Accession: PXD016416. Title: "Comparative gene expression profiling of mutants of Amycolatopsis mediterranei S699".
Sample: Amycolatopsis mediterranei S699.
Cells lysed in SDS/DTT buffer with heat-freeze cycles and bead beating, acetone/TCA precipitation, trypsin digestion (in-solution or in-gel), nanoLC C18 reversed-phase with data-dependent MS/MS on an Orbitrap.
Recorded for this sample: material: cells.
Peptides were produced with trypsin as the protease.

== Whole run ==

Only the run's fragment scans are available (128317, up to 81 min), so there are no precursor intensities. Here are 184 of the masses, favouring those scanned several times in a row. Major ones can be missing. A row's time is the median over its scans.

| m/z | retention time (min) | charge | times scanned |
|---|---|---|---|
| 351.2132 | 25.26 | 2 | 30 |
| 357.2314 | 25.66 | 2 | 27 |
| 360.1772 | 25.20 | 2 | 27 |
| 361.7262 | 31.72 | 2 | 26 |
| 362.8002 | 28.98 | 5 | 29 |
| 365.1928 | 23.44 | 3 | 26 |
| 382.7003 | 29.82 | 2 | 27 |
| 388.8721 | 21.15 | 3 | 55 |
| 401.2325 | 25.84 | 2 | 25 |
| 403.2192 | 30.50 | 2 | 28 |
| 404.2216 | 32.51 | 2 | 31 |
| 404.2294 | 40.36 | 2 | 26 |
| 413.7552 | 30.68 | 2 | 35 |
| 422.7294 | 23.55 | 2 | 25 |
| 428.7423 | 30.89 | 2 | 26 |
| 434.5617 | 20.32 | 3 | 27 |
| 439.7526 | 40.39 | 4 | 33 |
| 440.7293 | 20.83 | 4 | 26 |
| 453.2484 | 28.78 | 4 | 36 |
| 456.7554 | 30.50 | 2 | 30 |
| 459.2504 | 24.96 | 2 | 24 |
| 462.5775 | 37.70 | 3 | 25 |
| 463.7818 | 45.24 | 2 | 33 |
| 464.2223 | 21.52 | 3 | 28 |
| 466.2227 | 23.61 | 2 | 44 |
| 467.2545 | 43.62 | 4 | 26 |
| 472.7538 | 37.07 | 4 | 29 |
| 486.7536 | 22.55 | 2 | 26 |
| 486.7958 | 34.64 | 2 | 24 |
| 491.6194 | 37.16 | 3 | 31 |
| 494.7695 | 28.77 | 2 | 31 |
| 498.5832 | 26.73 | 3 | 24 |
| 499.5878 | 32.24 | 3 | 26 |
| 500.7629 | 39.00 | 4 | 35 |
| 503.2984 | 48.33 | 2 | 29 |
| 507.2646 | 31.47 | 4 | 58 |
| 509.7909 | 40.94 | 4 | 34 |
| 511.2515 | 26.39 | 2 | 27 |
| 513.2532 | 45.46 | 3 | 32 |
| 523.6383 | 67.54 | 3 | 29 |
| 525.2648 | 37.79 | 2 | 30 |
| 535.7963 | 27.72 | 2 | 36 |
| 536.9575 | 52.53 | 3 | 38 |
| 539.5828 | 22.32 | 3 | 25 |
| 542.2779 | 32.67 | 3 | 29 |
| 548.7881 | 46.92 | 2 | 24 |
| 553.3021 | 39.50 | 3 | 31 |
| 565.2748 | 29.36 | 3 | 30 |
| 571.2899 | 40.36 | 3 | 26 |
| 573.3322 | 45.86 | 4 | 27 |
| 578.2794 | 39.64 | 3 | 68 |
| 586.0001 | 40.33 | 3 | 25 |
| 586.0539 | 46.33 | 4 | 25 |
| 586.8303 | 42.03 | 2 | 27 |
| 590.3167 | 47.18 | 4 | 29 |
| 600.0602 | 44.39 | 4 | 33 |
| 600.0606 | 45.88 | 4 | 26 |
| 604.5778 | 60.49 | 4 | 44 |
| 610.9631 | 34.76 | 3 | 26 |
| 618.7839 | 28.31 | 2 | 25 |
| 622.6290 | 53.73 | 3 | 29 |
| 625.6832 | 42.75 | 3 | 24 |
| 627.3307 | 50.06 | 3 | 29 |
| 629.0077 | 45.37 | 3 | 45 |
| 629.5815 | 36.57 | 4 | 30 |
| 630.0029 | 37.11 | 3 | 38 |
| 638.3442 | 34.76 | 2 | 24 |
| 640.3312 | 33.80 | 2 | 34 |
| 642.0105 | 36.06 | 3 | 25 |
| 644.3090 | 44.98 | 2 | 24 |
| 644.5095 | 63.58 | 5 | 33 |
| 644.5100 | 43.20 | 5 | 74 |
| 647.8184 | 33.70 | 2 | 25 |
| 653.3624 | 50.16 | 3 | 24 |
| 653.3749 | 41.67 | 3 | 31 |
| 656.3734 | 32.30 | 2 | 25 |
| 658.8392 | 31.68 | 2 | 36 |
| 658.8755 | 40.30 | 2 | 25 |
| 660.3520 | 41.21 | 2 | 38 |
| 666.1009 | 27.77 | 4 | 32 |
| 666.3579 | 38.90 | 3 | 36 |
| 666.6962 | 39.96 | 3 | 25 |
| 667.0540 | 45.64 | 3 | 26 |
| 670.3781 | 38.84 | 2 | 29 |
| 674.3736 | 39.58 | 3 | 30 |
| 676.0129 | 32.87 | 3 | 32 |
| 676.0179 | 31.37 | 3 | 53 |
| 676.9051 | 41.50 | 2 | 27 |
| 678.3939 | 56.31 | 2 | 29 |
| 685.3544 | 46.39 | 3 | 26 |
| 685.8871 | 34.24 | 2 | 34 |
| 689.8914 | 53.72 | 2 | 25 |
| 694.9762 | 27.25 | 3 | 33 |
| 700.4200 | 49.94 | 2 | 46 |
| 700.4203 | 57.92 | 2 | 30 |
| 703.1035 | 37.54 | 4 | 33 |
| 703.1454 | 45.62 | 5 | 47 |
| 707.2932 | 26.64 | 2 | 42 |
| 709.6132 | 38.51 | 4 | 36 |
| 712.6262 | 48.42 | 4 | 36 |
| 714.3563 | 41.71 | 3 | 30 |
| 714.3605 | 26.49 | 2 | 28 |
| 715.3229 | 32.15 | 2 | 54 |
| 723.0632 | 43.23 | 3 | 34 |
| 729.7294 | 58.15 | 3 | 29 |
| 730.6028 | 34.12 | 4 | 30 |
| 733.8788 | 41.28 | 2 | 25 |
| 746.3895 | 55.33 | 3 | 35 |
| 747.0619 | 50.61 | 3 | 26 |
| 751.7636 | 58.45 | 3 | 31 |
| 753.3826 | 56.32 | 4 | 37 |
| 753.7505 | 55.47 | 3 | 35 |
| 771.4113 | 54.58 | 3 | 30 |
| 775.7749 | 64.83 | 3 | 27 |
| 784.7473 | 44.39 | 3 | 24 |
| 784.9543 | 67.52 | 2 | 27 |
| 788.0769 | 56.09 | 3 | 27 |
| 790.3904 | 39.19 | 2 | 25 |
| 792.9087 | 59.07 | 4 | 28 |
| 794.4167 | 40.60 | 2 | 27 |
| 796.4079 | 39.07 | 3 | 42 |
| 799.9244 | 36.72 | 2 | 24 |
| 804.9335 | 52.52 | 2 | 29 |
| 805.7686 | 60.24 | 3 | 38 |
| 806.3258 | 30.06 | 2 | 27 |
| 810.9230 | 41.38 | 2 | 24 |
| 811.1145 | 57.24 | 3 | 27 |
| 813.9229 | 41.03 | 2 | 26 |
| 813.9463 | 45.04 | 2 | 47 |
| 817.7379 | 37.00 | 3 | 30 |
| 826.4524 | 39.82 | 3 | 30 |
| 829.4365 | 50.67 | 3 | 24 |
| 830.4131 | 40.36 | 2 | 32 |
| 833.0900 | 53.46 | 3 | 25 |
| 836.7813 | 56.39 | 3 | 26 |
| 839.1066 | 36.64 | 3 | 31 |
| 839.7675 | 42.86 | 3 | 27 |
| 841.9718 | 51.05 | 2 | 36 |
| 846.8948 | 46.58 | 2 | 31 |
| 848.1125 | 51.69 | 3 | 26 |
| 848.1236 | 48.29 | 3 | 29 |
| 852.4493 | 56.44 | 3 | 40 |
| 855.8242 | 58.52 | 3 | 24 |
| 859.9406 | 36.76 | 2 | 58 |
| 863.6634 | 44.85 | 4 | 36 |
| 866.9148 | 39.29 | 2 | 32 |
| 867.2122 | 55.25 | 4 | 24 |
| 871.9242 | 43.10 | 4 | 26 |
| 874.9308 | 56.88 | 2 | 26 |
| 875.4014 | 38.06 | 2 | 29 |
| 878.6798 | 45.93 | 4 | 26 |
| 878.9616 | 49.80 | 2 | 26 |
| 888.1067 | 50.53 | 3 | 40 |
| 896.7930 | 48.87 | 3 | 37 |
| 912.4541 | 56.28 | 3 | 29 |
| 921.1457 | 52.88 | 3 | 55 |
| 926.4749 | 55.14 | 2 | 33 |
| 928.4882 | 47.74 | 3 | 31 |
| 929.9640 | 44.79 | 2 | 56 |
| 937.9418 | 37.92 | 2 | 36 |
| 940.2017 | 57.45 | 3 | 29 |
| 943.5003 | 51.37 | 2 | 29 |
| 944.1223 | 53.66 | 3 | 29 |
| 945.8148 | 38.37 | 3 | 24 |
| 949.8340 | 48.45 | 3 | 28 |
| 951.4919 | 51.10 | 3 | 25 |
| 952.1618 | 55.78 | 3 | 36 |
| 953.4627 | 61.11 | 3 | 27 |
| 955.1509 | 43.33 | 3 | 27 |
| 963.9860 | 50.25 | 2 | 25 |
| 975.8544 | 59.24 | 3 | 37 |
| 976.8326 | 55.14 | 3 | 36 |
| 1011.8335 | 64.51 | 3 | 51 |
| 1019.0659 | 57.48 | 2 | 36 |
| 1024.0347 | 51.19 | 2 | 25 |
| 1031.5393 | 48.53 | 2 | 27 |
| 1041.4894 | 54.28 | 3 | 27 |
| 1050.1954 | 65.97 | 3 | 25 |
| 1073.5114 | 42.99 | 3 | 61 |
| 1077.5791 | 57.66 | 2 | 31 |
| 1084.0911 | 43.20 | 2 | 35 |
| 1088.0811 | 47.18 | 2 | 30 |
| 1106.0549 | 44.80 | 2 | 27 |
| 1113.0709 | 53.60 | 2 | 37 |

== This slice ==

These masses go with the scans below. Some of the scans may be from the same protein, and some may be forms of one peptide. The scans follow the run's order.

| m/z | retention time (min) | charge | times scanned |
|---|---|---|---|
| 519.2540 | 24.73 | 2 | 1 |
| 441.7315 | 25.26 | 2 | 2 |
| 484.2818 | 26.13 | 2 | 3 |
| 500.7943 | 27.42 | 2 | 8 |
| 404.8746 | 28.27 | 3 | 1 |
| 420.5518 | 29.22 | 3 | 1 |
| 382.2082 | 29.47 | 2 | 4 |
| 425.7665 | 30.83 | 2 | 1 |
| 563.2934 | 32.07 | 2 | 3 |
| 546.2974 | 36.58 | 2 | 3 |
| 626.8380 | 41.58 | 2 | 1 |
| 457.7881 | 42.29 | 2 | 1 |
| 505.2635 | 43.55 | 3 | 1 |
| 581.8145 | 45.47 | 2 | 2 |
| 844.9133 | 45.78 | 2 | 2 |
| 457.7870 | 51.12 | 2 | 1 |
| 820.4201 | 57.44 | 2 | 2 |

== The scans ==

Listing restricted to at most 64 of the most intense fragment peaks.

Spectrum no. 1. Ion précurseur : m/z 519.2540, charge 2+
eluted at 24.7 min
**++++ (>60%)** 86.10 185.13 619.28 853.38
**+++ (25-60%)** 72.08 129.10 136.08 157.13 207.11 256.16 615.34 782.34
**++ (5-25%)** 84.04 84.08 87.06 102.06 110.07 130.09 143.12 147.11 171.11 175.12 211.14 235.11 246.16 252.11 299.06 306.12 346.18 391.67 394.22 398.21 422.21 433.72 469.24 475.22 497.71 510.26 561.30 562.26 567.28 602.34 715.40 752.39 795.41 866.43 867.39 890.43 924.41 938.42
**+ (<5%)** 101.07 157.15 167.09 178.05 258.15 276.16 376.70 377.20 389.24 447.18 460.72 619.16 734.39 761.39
Fragment matches: imm(E-H2O) (84.04) | imm(L/I) (86.10) | imm(N) (87.06) | imm(E) (102.06) | imm(Y) (136.08) | a2 (157.13) | y1 (175.12) | b2 (185.13) | internal AY-CO (207.11) | internal AY (235.11) | b3 (256.16) | y3 (346.18) | y7 2+ (391.67) | y4 (475.22) | y5 (562.26) | y6 (619.28) | y7 (782.34) | y8 (853.38) | y9 (924.41)
Best hit: LAAYGSENGR (very strong)

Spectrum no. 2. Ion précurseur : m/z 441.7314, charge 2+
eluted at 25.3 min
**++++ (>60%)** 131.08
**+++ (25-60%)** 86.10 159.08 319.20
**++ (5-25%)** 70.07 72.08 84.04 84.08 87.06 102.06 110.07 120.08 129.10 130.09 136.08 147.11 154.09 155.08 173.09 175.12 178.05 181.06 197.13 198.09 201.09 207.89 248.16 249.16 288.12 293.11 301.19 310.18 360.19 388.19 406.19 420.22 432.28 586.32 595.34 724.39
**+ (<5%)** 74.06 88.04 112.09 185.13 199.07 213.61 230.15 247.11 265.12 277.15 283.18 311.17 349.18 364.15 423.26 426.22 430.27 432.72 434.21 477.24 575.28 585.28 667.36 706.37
Fragment matches: imm(T) (74.06) | imm(E-H2O) (84.04) | imm(K-NH3) (84.08) | imm(L/I) (86.10) | imm(E) (102.06) | y1-H2O (129.10) | y1-NH3 (130.09) | a2 (131.08) | imm(Y) (136.08) | y1 (147.11) | internal AT-H2O (155.08) | b2 (159.08) | internal AT (173.09) | internal IA (185.13) | internal AE (201.09) | y2-H2O (230.15) | y2 (248.16) | internal YI-CO (249.16) | internal EY-CO (265.12) | internal YI (277.15) | b3 (288.12) | internal EY (293.11) | y3-H2O (301.19) | y3 (319.20) | internal AEY (364.15) | internal EYI-H2O (388.19) | internal EYI (406.19) | y4 (432.28) | internal AEYI (477.24) | y5 (595.34) | y6-H2O (706.37) | y6 (724.39)
Best hit: SAEYIATK (very strong)

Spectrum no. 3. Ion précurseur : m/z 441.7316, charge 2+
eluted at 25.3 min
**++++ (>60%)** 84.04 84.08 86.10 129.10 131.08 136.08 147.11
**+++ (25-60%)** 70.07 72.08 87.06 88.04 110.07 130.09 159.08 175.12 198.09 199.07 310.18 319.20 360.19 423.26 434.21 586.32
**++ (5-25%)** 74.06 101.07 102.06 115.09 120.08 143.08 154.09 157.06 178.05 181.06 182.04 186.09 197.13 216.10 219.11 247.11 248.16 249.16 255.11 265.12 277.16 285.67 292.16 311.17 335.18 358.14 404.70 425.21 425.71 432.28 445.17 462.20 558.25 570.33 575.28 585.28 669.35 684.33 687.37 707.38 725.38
The same precursor as scan 2 and at about the same time. Recurring here: scan 2's b2, y1, y2, y3 and y4.
Fragment matches: imm(T) (74.06) | imm(E-H2O) (84.04) | imm(K-NH3) (84.08) | imm(L/I) (86.10) | imm(E) (102.06) | y1-H2O (129.10) | y1-NH3 (130.09) | a2 (131.08) | imm(Y) (136.08) | y1 (147.11) | b2 (159.08) | y2 (248.16) | y3 (319.20) | y4 (432.28)
Best hit: SAEYIATK (very strong)

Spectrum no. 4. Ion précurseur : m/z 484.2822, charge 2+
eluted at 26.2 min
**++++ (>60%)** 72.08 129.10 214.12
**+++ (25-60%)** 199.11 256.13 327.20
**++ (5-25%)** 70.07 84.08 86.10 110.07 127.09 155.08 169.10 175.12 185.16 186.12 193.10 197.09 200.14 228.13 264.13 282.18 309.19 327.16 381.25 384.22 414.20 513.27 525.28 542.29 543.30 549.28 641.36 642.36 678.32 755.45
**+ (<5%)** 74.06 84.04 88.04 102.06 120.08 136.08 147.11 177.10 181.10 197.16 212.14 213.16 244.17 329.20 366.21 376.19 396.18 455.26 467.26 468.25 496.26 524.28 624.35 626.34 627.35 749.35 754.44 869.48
Fragment matches: nothing assigned
Best hit: no peptide assigned

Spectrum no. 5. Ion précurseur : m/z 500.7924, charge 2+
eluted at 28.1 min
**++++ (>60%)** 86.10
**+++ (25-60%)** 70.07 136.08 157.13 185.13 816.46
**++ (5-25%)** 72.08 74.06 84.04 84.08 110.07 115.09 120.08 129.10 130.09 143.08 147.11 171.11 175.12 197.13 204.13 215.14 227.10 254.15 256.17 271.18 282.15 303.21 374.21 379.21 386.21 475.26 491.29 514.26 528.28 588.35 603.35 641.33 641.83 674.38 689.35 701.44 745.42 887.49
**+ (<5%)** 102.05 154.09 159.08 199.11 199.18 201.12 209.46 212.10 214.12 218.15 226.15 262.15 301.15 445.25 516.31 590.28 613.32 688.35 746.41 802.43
Fragment matches: imm(V) (72.08) | imm(K-NH3) (84.08) | imm(L/I) (86.10) | internal AA-CO (115.09) | y1-H2O (129.10) | y1-NH3 (130.09) | internal AA (143.08) | y1 (147.11) | a2 (157.13) | internal AS (159.08) | b2 (185.13) | y2 (204.13) | internal NV (214.12) | b3 (256.17) | internal SNV (301.15) | y5 (516.31) | y6 (603.35) | y7 (674.38) | y8 (745.42) | y9 (816.46) | y10 (887.49)
Best hit: LAAAASNVVGK (very strong)

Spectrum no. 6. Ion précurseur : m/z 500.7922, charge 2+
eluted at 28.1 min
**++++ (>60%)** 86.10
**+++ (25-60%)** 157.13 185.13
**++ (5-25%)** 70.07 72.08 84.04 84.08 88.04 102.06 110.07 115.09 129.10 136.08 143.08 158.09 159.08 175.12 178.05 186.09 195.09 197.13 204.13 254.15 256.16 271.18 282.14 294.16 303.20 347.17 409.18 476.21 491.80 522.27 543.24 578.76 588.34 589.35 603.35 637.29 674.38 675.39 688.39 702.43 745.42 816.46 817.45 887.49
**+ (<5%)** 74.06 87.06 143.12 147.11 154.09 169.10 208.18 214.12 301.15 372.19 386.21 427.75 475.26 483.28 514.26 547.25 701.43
The same precursor as scan 5 and at about the same time. Shared peaks include that scan's b3, y1, y2, y6, y7, y8, y9 and y10.
Fragment matches: imm(V) (72.08) | imm(K-NH3) (84.08) | imm(L/I) (86.10) | imm(N) (87.06) | internal AA-CO (115.09) | y1-H2O (129.10) | internal AA (143.08) | y1 (147.11) | a2 (157.13) | internal AS (159.08) | b2 (185.13) | y2 (204.13) | internal NV (214.12) | b3 (256.16) | internal SNV (301.15) | y3 (303.20) | internal ASNV (372.19) | y6 (603.35) | y7 (674.38) | y8 (745.42) | y9 (816.46) | y10 (887.49)
Best hit: LAAAASNVVGK (very strong)

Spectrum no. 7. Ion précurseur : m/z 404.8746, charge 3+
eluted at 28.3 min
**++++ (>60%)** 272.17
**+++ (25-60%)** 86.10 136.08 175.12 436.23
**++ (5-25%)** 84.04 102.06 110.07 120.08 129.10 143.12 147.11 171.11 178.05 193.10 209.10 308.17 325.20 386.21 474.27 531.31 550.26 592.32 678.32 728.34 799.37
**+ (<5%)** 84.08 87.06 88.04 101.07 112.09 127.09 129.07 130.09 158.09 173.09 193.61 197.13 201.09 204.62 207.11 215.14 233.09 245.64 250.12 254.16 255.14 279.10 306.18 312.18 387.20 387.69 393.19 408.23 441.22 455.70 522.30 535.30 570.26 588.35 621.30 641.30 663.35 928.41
Fragment matches: imm(Q-NH3) (84.04) | imm(D) (88.04) | imm(Q) (101.07) | imm(H) (110.07) | imm(R-NH3) (112.09) | internal GA (129.07) | imm(Y) (136.08) | y1-NH3 (158.09) | y1 (175.12) | b2 (209.10) | y2-NH3 (255.14) | y2 (272.17) | internal YD (279.10) | b3 (308.17) | y3 (387.20) | a4 (408.23) | b4 (436.23) | b5 (535.30) | y4 (550.26) | b6 (592.32) | y5 (621.30) | y6 (678.32)
Best hit: AHVQVGAYDPR (very strong)

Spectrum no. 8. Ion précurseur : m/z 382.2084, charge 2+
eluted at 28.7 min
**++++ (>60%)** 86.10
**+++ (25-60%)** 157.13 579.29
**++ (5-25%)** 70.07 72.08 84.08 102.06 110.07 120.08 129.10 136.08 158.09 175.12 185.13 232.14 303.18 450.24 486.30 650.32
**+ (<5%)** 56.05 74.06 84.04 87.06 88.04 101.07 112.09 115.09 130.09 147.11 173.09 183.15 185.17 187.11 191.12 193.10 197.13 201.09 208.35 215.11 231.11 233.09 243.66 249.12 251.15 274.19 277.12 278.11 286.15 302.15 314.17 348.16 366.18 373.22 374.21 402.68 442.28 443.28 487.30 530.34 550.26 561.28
Fragment matches: imm(E-H2O) (84.04) | imm(L/I) (86.10) | imm(E) (102.06) | imm(R-NH3) (112.09) | imm(F) (120.08) | a2 (157.13) | y1-NH3 (158.09) | internal AE-CO (173.09) | y1 (175.12) | b2 (185.13) | internal AE (201.09) | y2-NH3 (215.11) | y2 (232.14) | internal EF-CO (249.12) | internal EF (277.12) | y3-NH3 (286.15) | y3 (303.18) | b3 (314.17) | y4 (450.24) | y5-H2O (561.28) | y5 (579.29) | y6 (650.32)
Best hit: LAEFAGR (very strong)

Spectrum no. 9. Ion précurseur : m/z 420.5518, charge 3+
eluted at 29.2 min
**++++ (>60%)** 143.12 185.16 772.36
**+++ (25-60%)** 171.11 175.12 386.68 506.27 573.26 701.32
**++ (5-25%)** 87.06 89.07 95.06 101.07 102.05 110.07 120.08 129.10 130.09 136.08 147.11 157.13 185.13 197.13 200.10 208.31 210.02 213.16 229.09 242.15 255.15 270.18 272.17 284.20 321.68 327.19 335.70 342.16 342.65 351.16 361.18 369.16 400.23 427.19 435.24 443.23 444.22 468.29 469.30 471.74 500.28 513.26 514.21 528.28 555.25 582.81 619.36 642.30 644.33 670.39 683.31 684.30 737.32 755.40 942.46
Fragment matches: nothing assigned
Best hit: none found
Several fragments fit a peptide of similar m/z: KPGETELAYPR, charge 3, m/z 420.89; its peaks: y1 (175.12) | y2 (272.17) | y3 (435.24) | y4 (506.27) | b5 (513.26) | y5 (619.36) | b7 (755.40)

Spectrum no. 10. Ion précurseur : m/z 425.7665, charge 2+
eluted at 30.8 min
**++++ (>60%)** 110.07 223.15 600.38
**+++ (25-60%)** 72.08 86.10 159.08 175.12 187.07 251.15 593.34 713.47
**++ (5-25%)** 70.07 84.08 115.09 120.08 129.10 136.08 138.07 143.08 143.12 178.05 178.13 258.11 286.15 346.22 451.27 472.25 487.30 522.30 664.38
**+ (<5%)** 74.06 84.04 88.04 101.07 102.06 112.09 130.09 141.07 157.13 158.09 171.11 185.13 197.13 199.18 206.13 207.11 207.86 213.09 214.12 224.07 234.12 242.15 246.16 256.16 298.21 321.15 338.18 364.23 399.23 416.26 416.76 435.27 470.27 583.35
Fragment matches: imm(Q-NH3) (84.04) | imm(L/I) (86.10) | imm(Q) (101.07) | imm(H) (110.07) | imm(R-NH3) (112.09) | internal IA-CO (157.13) | y1-NH3 (158.09) | y1 (175.12) | internal IA (185.13) | a2 (223.15) | internal LQ (242.15) | b2 (251.15) | y2-NH3 (286.15) | internal LIA (298.21) | b3-H2O (346.22) | b3 (364.23) | y3-NH3 (399.23) | y3 (416.26) | precursor-H2O 2+ (416.76) | b4 (435.27) | y4-NH3 (470.27) | y4 (487.30) | y5-NH3 (583.35) | y5 (600.38) | y6 (713.47)
Best hit: HLIALQR (very strong)

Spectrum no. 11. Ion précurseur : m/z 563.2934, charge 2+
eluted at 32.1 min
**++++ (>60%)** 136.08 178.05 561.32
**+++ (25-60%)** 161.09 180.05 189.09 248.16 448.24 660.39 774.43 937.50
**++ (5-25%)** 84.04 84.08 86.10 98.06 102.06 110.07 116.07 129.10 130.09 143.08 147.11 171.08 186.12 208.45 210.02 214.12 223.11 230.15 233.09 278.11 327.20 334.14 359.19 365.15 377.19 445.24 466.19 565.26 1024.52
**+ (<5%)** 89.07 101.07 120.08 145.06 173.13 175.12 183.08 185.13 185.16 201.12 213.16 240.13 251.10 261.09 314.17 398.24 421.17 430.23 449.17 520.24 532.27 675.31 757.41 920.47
Fragment matches: imm(E-H2O) (84.04) | imm(K-NH3) (84.08) | imm(L/I) (86.10) | imm(E) (102.06) | y1-H2O (129.10) | y1-NH3 (130.09) | imm(Y) (136.08) | y1 (147.11) | a2 (161.09) | b2-H2O (171.08) | internal IA (185.13) | internal VI-CO (185.16) | internal NV-CO (186.12) | b2 (189.09) | internal VI (213.16) | internal NV (214.12) | internal SY-CO (223.11) | y2-H2O (230.15) | internal SY-H2O (233.09) | y2 (248.16) | internal SY (251.10) | internal YN (278.11) | internal IAE (314.17) | internal NVI (327.20) | b3-H2O (334.14) | y3-H2O (359.19) | internal SYN (365.15) | internal NVIA (398.24) | y4-H2O (430.23) | y4 (448.24) | b4-NH3 (449.17) | b4 (466.19) | y5 (561.32) | b5 (565.26) | y6 (660.39) | y7-NH3 (757.41) | y7 (774.43) | y8-NH3 (920.47) | y8 (937.50) | y9 (1024.52)
Best hit: TSYNVIAETK (very strong)

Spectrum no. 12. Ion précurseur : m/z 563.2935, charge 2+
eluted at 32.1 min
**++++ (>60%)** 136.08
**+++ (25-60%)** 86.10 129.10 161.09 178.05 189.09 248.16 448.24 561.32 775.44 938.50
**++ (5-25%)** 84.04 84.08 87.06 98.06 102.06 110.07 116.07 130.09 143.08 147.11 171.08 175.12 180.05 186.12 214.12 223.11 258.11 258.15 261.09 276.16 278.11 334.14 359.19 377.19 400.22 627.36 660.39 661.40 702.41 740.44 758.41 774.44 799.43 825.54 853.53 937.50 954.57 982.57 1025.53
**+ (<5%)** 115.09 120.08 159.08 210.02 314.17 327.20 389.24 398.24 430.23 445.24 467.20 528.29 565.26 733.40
The same precursor as scan 11 and at about the same time. Recurring here: that scan's b5, y1, y2, y4, y5, y6, y7 and y8.
Fragment matches: imm(E-H2O) (84.04) | imm(K-NH3) (84.08) | imm(L/I) (86.10) | imm(N) (87.06) | imm(E) (102.06) | y1-H2O (129.10) | y1-NH3 (130.09) | imm(Y) (136.08) | y1 (147.11) | a2 (161.09) | b2-H2O (171.08) | internal NV-CO (186.12) | b2 (189.09) | internal NV (214.12) | y2 (248.16) | internal YN (278.11) | internal NVI (327.20) | b3-H2O (334.14) | y3-H2O (359.19) | internal NVIA (398.24) | y4-H2O (430.23) | y4 (448.24) | y5 (561.32) | b5 (565.26) | y6 (660.39) | y7 (774.44) | y8 (937.50)
Best hit: TSYNVIAETK (very strong)

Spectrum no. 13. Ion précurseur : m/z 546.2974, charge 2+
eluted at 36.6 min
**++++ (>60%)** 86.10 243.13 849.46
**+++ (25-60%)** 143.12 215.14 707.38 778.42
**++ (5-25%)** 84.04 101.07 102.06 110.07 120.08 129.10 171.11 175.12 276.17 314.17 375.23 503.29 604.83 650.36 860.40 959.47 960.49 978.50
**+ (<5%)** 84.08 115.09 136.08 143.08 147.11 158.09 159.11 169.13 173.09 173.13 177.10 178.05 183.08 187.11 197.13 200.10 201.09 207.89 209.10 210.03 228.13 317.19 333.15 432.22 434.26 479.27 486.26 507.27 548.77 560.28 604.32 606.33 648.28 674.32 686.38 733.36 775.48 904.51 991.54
Fragment matches: imm(E-H2O) (84.04) | imm(L/I) (86.10) | imm(Q) (101.07) | imm(E) (102.06) | internal AA-CO (115.09) | imm(F) (120.08) | internal AA (143.08) | y1-NH3 (158.09) | internal EA-CO (173.09) | y1 (175.12) | internal EA-H2O (183.08) | internal AAG (200.10) | internal EA (201.09) | a2 (215.14) | b2 (243.13) | y2 (276.17) | b3 (314.17) | internal GFQ (333.15) | y3 (375.23) | y4-NH3 (486.26) | y4 (503.29) | y5 (650.36) | y6 (707.38) | y7 (778.42) | y8 (849.46) | y9-H2O (960.49) | y9 (978.50)
Best hit: LEAAGFQVTR (very strong)
Another precursor seems to contribute: AVGLQAHVWNGADAAR, charge 3, m/z 545.95; its peaks: b2 (171.11) | b3 (228.13) | y3 (317.19) | y4 (432.22) | y6 (560.28) | y7 (674.32) | y8 (860.40) | y9 (959.47)

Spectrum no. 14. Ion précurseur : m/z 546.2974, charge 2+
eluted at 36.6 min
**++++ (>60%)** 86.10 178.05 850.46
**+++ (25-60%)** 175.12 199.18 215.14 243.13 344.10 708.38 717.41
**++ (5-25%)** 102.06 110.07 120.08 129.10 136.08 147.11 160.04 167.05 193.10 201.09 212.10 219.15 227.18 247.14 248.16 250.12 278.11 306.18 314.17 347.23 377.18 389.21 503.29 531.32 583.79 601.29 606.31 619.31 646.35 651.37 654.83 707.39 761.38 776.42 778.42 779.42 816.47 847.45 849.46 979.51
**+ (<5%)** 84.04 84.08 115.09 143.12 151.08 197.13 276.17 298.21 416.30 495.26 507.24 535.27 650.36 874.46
Same precursor as scan 13 and at about the same time. The peaks in common include scan 13's b3, y1, y2, y4, y5, y6, y7 and y8.
Fragment matches: imm(E-H2O) (84.04) | imm(L/I) (86.10) | imm(E) (102.06) | imm(F) (120.08) | y1 (175.12) | a2 (215.14) | b2 (243.13) | y2 (276.17) | b3 (314.17) | y4 (503.29) | y5 (650.36) | y6 (707.39) | y7 (778.42) | y8 (849.46)
Best hit: LEAAGFQVTR (very strong)

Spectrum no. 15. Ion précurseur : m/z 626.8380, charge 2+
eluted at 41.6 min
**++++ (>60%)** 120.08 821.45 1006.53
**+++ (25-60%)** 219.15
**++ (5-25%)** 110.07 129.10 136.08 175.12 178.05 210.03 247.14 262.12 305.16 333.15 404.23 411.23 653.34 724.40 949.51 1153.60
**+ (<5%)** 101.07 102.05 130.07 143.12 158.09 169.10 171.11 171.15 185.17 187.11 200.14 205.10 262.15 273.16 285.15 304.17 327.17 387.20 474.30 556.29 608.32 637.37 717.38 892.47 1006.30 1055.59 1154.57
Fragment matches: imm(F) (120.08) | imm(Y) (136.08) | y1-NH3 (158.09) | internal AP (169.10) | y1 (175.12) | internal VS (187.11) | internal FG (205.10) | a2 (219.15) | b2 (247.14) | internal FGG (262.12) | y2 (262.15) | b3 (304.17) | internal FGGA (333.15) | y7 2+ (411.23) | y4 (474.30) | y5 (637.37) | y6 (724.40) | y7 (821.45) | y8 (892.47) | y9 (949.51) | y10 (1006.53) | y11 (1153.60)
Best hit: VFGGAPSYLVSR (very strong)

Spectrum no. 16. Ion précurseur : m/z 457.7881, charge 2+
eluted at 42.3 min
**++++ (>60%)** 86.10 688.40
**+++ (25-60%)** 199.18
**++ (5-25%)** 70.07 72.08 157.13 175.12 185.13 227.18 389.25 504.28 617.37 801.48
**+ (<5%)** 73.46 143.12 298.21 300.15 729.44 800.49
Fragment matches: imm(L/I) (86.10) | internal LA-CO (157.13) | y1 (175.12) | internal LA (185.13) | a2 (199.18) | b2 (227.18) | b3 (298.21) | y3 (389.25) | y4 (504.28) | y5 (617.37) | y6 (688.40) | y7 (801.48)
Best hit: ILAIDLTR (very strong)

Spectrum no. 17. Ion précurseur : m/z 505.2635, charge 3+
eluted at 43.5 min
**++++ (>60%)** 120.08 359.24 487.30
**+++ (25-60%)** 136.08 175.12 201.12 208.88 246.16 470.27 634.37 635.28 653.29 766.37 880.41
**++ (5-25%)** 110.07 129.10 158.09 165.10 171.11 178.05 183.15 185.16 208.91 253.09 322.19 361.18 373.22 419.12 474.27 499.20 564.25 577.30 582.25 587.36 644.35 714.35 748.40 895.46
Fragment matches: imm(H) (110.07) | imm(F) (120.08) | y1-NH3 (158.09) | y1 (175.12) | a2 (201.12) | internal DH (253.09) | y3 (359.24) | y4-NH3 (470.27) | y4 (487.30) | b5 (582.25) | y5 (634.37) | b6-H2O (635.28) | b6 (653.29) | y6 (748.40) | b7 (766.37) | b8 (880.41)
Best hit: DLDHTALNFQAIR (very strong)

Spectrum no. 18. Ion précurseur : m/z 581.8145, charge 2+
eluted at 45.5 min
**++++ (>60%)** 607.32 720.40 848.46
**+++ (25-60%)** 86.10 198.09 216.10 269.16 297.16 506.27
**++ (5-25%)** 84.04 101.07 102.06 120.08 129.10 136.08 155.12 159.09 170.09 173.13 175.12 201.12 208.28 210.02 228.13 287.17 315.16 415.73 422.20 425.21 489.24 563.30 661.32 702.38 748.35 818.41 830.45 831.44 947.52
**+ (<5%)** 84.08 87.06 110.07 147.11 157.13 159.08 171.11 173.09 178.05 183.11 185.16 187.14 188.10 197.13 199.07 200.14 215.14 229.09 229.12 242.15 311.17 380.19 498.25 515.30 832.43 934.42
Fragment matches: imm(Q-NH3) (84.04) | imm(L/I) (86.10) | a2 (87.06) | imm(Q) (101.07) | imm(F) (120.08) | internal GT (159.08) | internal TV-CO (173.13) | y1 (175.12) | internal TV-H2O (183.11) | internal LT-CO (187.14) | a3 (188.10) | internal LT-H2O (197.13) | b3-H2O (198.09) | internal VQ-CO (200.14) | internal TV (201.12) | internal LT (215.14) | b3 (216.10) | internal VQ (228.13) | internal QL (242.15) | a4 (287.17) | b4-H2O (297.16) | b4 (315.16) | y7-H2O 2+ (415.73) | b5-H2O (425.21) | y4-NH3 (489.24) | y4 (506.27) | y5 (607.32) | y6-H2O (702.38) | y6 (720.40) | y7-H2O (830.45) | y7-NH3 (831.44) | y7 (848.46)
Best hit: GGTVQLTPSFR (very strong)

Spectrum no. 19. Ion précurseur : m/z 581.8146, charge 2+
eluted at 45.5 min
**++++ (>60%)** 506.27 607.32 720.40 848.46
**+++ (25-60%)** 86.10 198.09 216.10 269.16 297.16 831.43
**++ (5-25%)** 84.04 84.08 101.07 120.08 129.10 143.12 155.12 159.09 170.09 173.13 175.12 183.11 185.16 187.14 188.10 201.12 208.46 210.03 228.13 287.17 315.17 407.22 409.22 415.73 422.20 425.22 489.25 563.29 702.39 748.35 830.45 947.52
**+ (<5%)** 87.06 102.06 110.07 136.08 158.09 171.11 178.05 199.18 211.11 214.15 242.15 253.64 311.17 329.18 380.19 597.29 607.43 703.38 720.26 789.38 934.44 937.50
The same precursor as scan 18 and at about the same time. The peaks in common include scan 18's b3, b4, y1, y4, y5, y6 and y7.
Fragment matches: imm(Q-NH3) (84.04) | imm(L/I) (86.10) | a2 (87.06) | imm(Q) (101.07) | imm(F) (120.08) | y1-NH3 (158.09) | internal TV-CO (173.13) | y1 (175.12) | internal TV-H2O (183.11) | a3 (188.10) | b3-H2O (198.09) | internal TV (201.12) | internal QL-CO (214.15) | b3 (216.10) | internal VQ (228.13) | internal QL (242.15) | a4 (287.17) | b4-H2O (297.16) | internal TVQ-H2O (311.17) | b4 (315.17) | internal TVQ (329.18) | y3 (409.22) | y7-H2O 2+ (415.73) | b5-H2O (425.22) | y4-NH3 (489.25) | y4 (506.27) | y5 (607.32) | y6-H2O (702.39) | y6-NH3 (703.38) | y6 (720.40) | y7-H2O (830.45) | y7-NH3 (831.43) | y7 (848.46)
Best hit: GGTVQLTPSFR (very strong)

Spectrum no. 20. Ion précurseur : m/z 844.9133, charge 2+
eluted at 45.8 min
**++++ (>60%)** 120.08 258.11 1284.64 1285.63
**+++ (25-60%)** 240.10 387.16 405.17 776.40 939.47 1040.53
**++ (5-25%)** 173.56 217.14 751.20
Fragment matches: imm(F) (120.08) | b2-H2O (240.10) | b2 (258.11) | b3-H2O (387.16) | b3 (405.17) | y7 (776.40) | y8 (939.47) | y9 (1040.53) | y11 (1284.64) | y11 iso1 (1285.63)
Best hit: QEFPFTYSQTLAEK (strong)

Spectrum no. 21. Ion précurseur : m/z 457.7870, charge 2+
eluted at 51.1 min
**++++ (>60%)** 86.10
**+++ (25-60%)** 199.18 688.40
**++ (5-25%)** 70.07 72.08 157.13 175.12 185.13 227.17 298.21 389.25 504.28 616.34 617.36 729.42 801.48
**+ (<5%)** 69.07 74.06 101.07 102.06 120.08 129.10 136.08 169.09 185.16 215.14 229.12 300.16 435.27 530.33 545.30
Same precursor as scan 16, but 9 min later. Shared peaks include that scan's b2, b3, y1, y3, y4, y5, y6 and y7.
Fragment matches: imm(T) (74.06) | imm(L/I) (86.10) | internal LA-CO (157.13) | y1 (175.12) | internal LA (185.13) | a2 (199.18) | internal LT (215.14) | b2 (227.17) | internal ID (229.12) | b3 (298.21) | internal AID (300.16) | y3 (389.25) | y4 (504.28) | y5 (617.36) | y6 (688.40) | y7 (801.48)
Best hit: ILAIDLTR (very strong)

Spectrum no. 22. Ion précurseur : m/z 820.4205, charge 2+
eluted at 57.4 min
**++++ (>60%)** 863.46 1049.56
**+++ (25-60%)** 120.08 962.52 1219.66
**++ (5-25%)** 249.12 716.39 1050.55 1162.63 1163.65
Fragment matches: imm(F) (120.08) | y6 (716.39) | y7 (863.46) | y8 (962.52) | y9 (1049.56) | y10 (1162.63) | y11 (1219.66)
Best hit: GDFTGLSVFEEVLAR (strong)

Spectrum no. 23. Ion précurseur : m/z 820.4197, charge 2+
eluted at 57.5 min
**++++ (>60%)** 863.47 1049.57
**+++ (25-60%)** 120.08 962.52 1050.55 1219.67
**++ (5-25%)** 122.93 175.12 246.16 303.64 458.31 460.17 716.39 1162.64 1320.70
Same precursor as scan 22 and at about the same time. Shared peaks include scan 22's y6, y7, y8, y9, y10 and y11.
Fragment matches: imm(F) (120.08) | y1 (175.12) | y2 (246.16) | y4 (458.31) | y6 (716.39) | y7 (863.47) | y8 (962.52) | y9 (1049.57) | y10 (1162.64) | y11 (1219.67) | y12 (1320.70)
Best hit: GDFTGLSVFEEVLAR (very strong)

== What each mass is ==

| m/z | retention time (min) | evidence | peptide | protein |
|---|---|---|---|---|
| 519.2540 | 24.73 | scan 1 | LAAYGSENGR | Uncharacterized protein (A0A9R0P5E4) |
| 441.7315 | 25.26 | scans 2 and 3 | SAEYIATK | Glutamate carboxypeptidase II (A0A9R0NQG8) |
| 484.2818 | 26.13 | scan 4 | no label | - |
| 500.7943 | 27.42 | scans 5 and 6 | LAAAASNVVGK | Alpha/beta hydrolase (A0A9R0P5B1) |
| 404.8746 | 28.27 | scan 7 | AHVQVGAYDPR | Amidohydrolase-related domain-containing protein (A0A9R0U6Q5) |
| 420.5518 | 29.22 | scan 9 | no label | - |
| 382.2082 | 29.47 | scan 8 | LAEFAGR | Amidohydrolase-related domain-containing protein (A0A9R0U6Q5) |
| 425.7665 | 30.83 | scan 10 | HLIALQR | Glutamate carboxypeptidase II (A0A9R0NQG8) |
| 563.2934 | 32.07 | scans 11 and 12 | TSYNVIAETK | Glutamate carboxypeptidase II (A0A9R0NQG8) |
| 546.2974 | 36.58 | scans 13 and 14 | LEAAGFQVTR | Glutamate carboxypeptidase II (A0A9R0NQG8) |
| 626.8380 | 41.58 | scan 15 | VFGGAPSYLVSR | Alpha/beta hydrolase (A0A9R0P5B1) |
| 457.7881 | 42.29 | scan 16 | ILAIDLTR | Uncharacterized protein (A0A9R0P5E4) |
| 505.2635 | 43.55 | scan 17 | DLDHTALNFQAIR | Uncharacterized protein (A0A9R0P5E4) |
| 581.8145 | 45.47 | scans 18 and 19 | GGTVQLTPSFR | Uncharacterized protein (A0A9R0P5E4) |
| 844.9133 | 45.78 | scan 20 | QEFPFTYSQTLAEK | Glutamate carboxypeptidase II (A0A9R0NQG8) |
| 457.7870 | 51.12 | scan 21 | ILAIDLTR | Uncharacterized protein (A0A9R0P5E4) |
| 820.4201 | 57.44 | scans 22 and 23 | GDFTGLSVFEEVLAR | Amidohydrolase-related domain-containing protein (A0A9R0U6Q5) |

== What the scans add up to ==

- Scans 1, 16, 17, 18, 19 and 21: 4 peptides of Uncharacterized protein (RAM_40845, A0A9R0P5E4). These scans cover residues 44-64, 71-78 and 97-109 of its 159 residues.
- Scans 2, 3, 10, 11, 12, 13, 14 and 20: 5 peptides of Glutamate carboxypeptidase II (RAM_01235, A0A9R0NQG8). These scans cover residues 35-41, 60-91 and 223-232 of its 493 residues.
- Scans 5, 6 and 15: 2 peptides of Alpha/beta hydrolase (RAM_40675, A0A9R0P5B1). These scans cover residues 8-18 and 194-205 of its 351 residues.
- Scans 7, 8, 22 and 23: 3 peptides of Amidohydrolase-related domain-containing protein (RAM_06365, A0A9R0U6Q5). These scans cover residues 135-145, 174-188 and 243-249 of its 298 residues.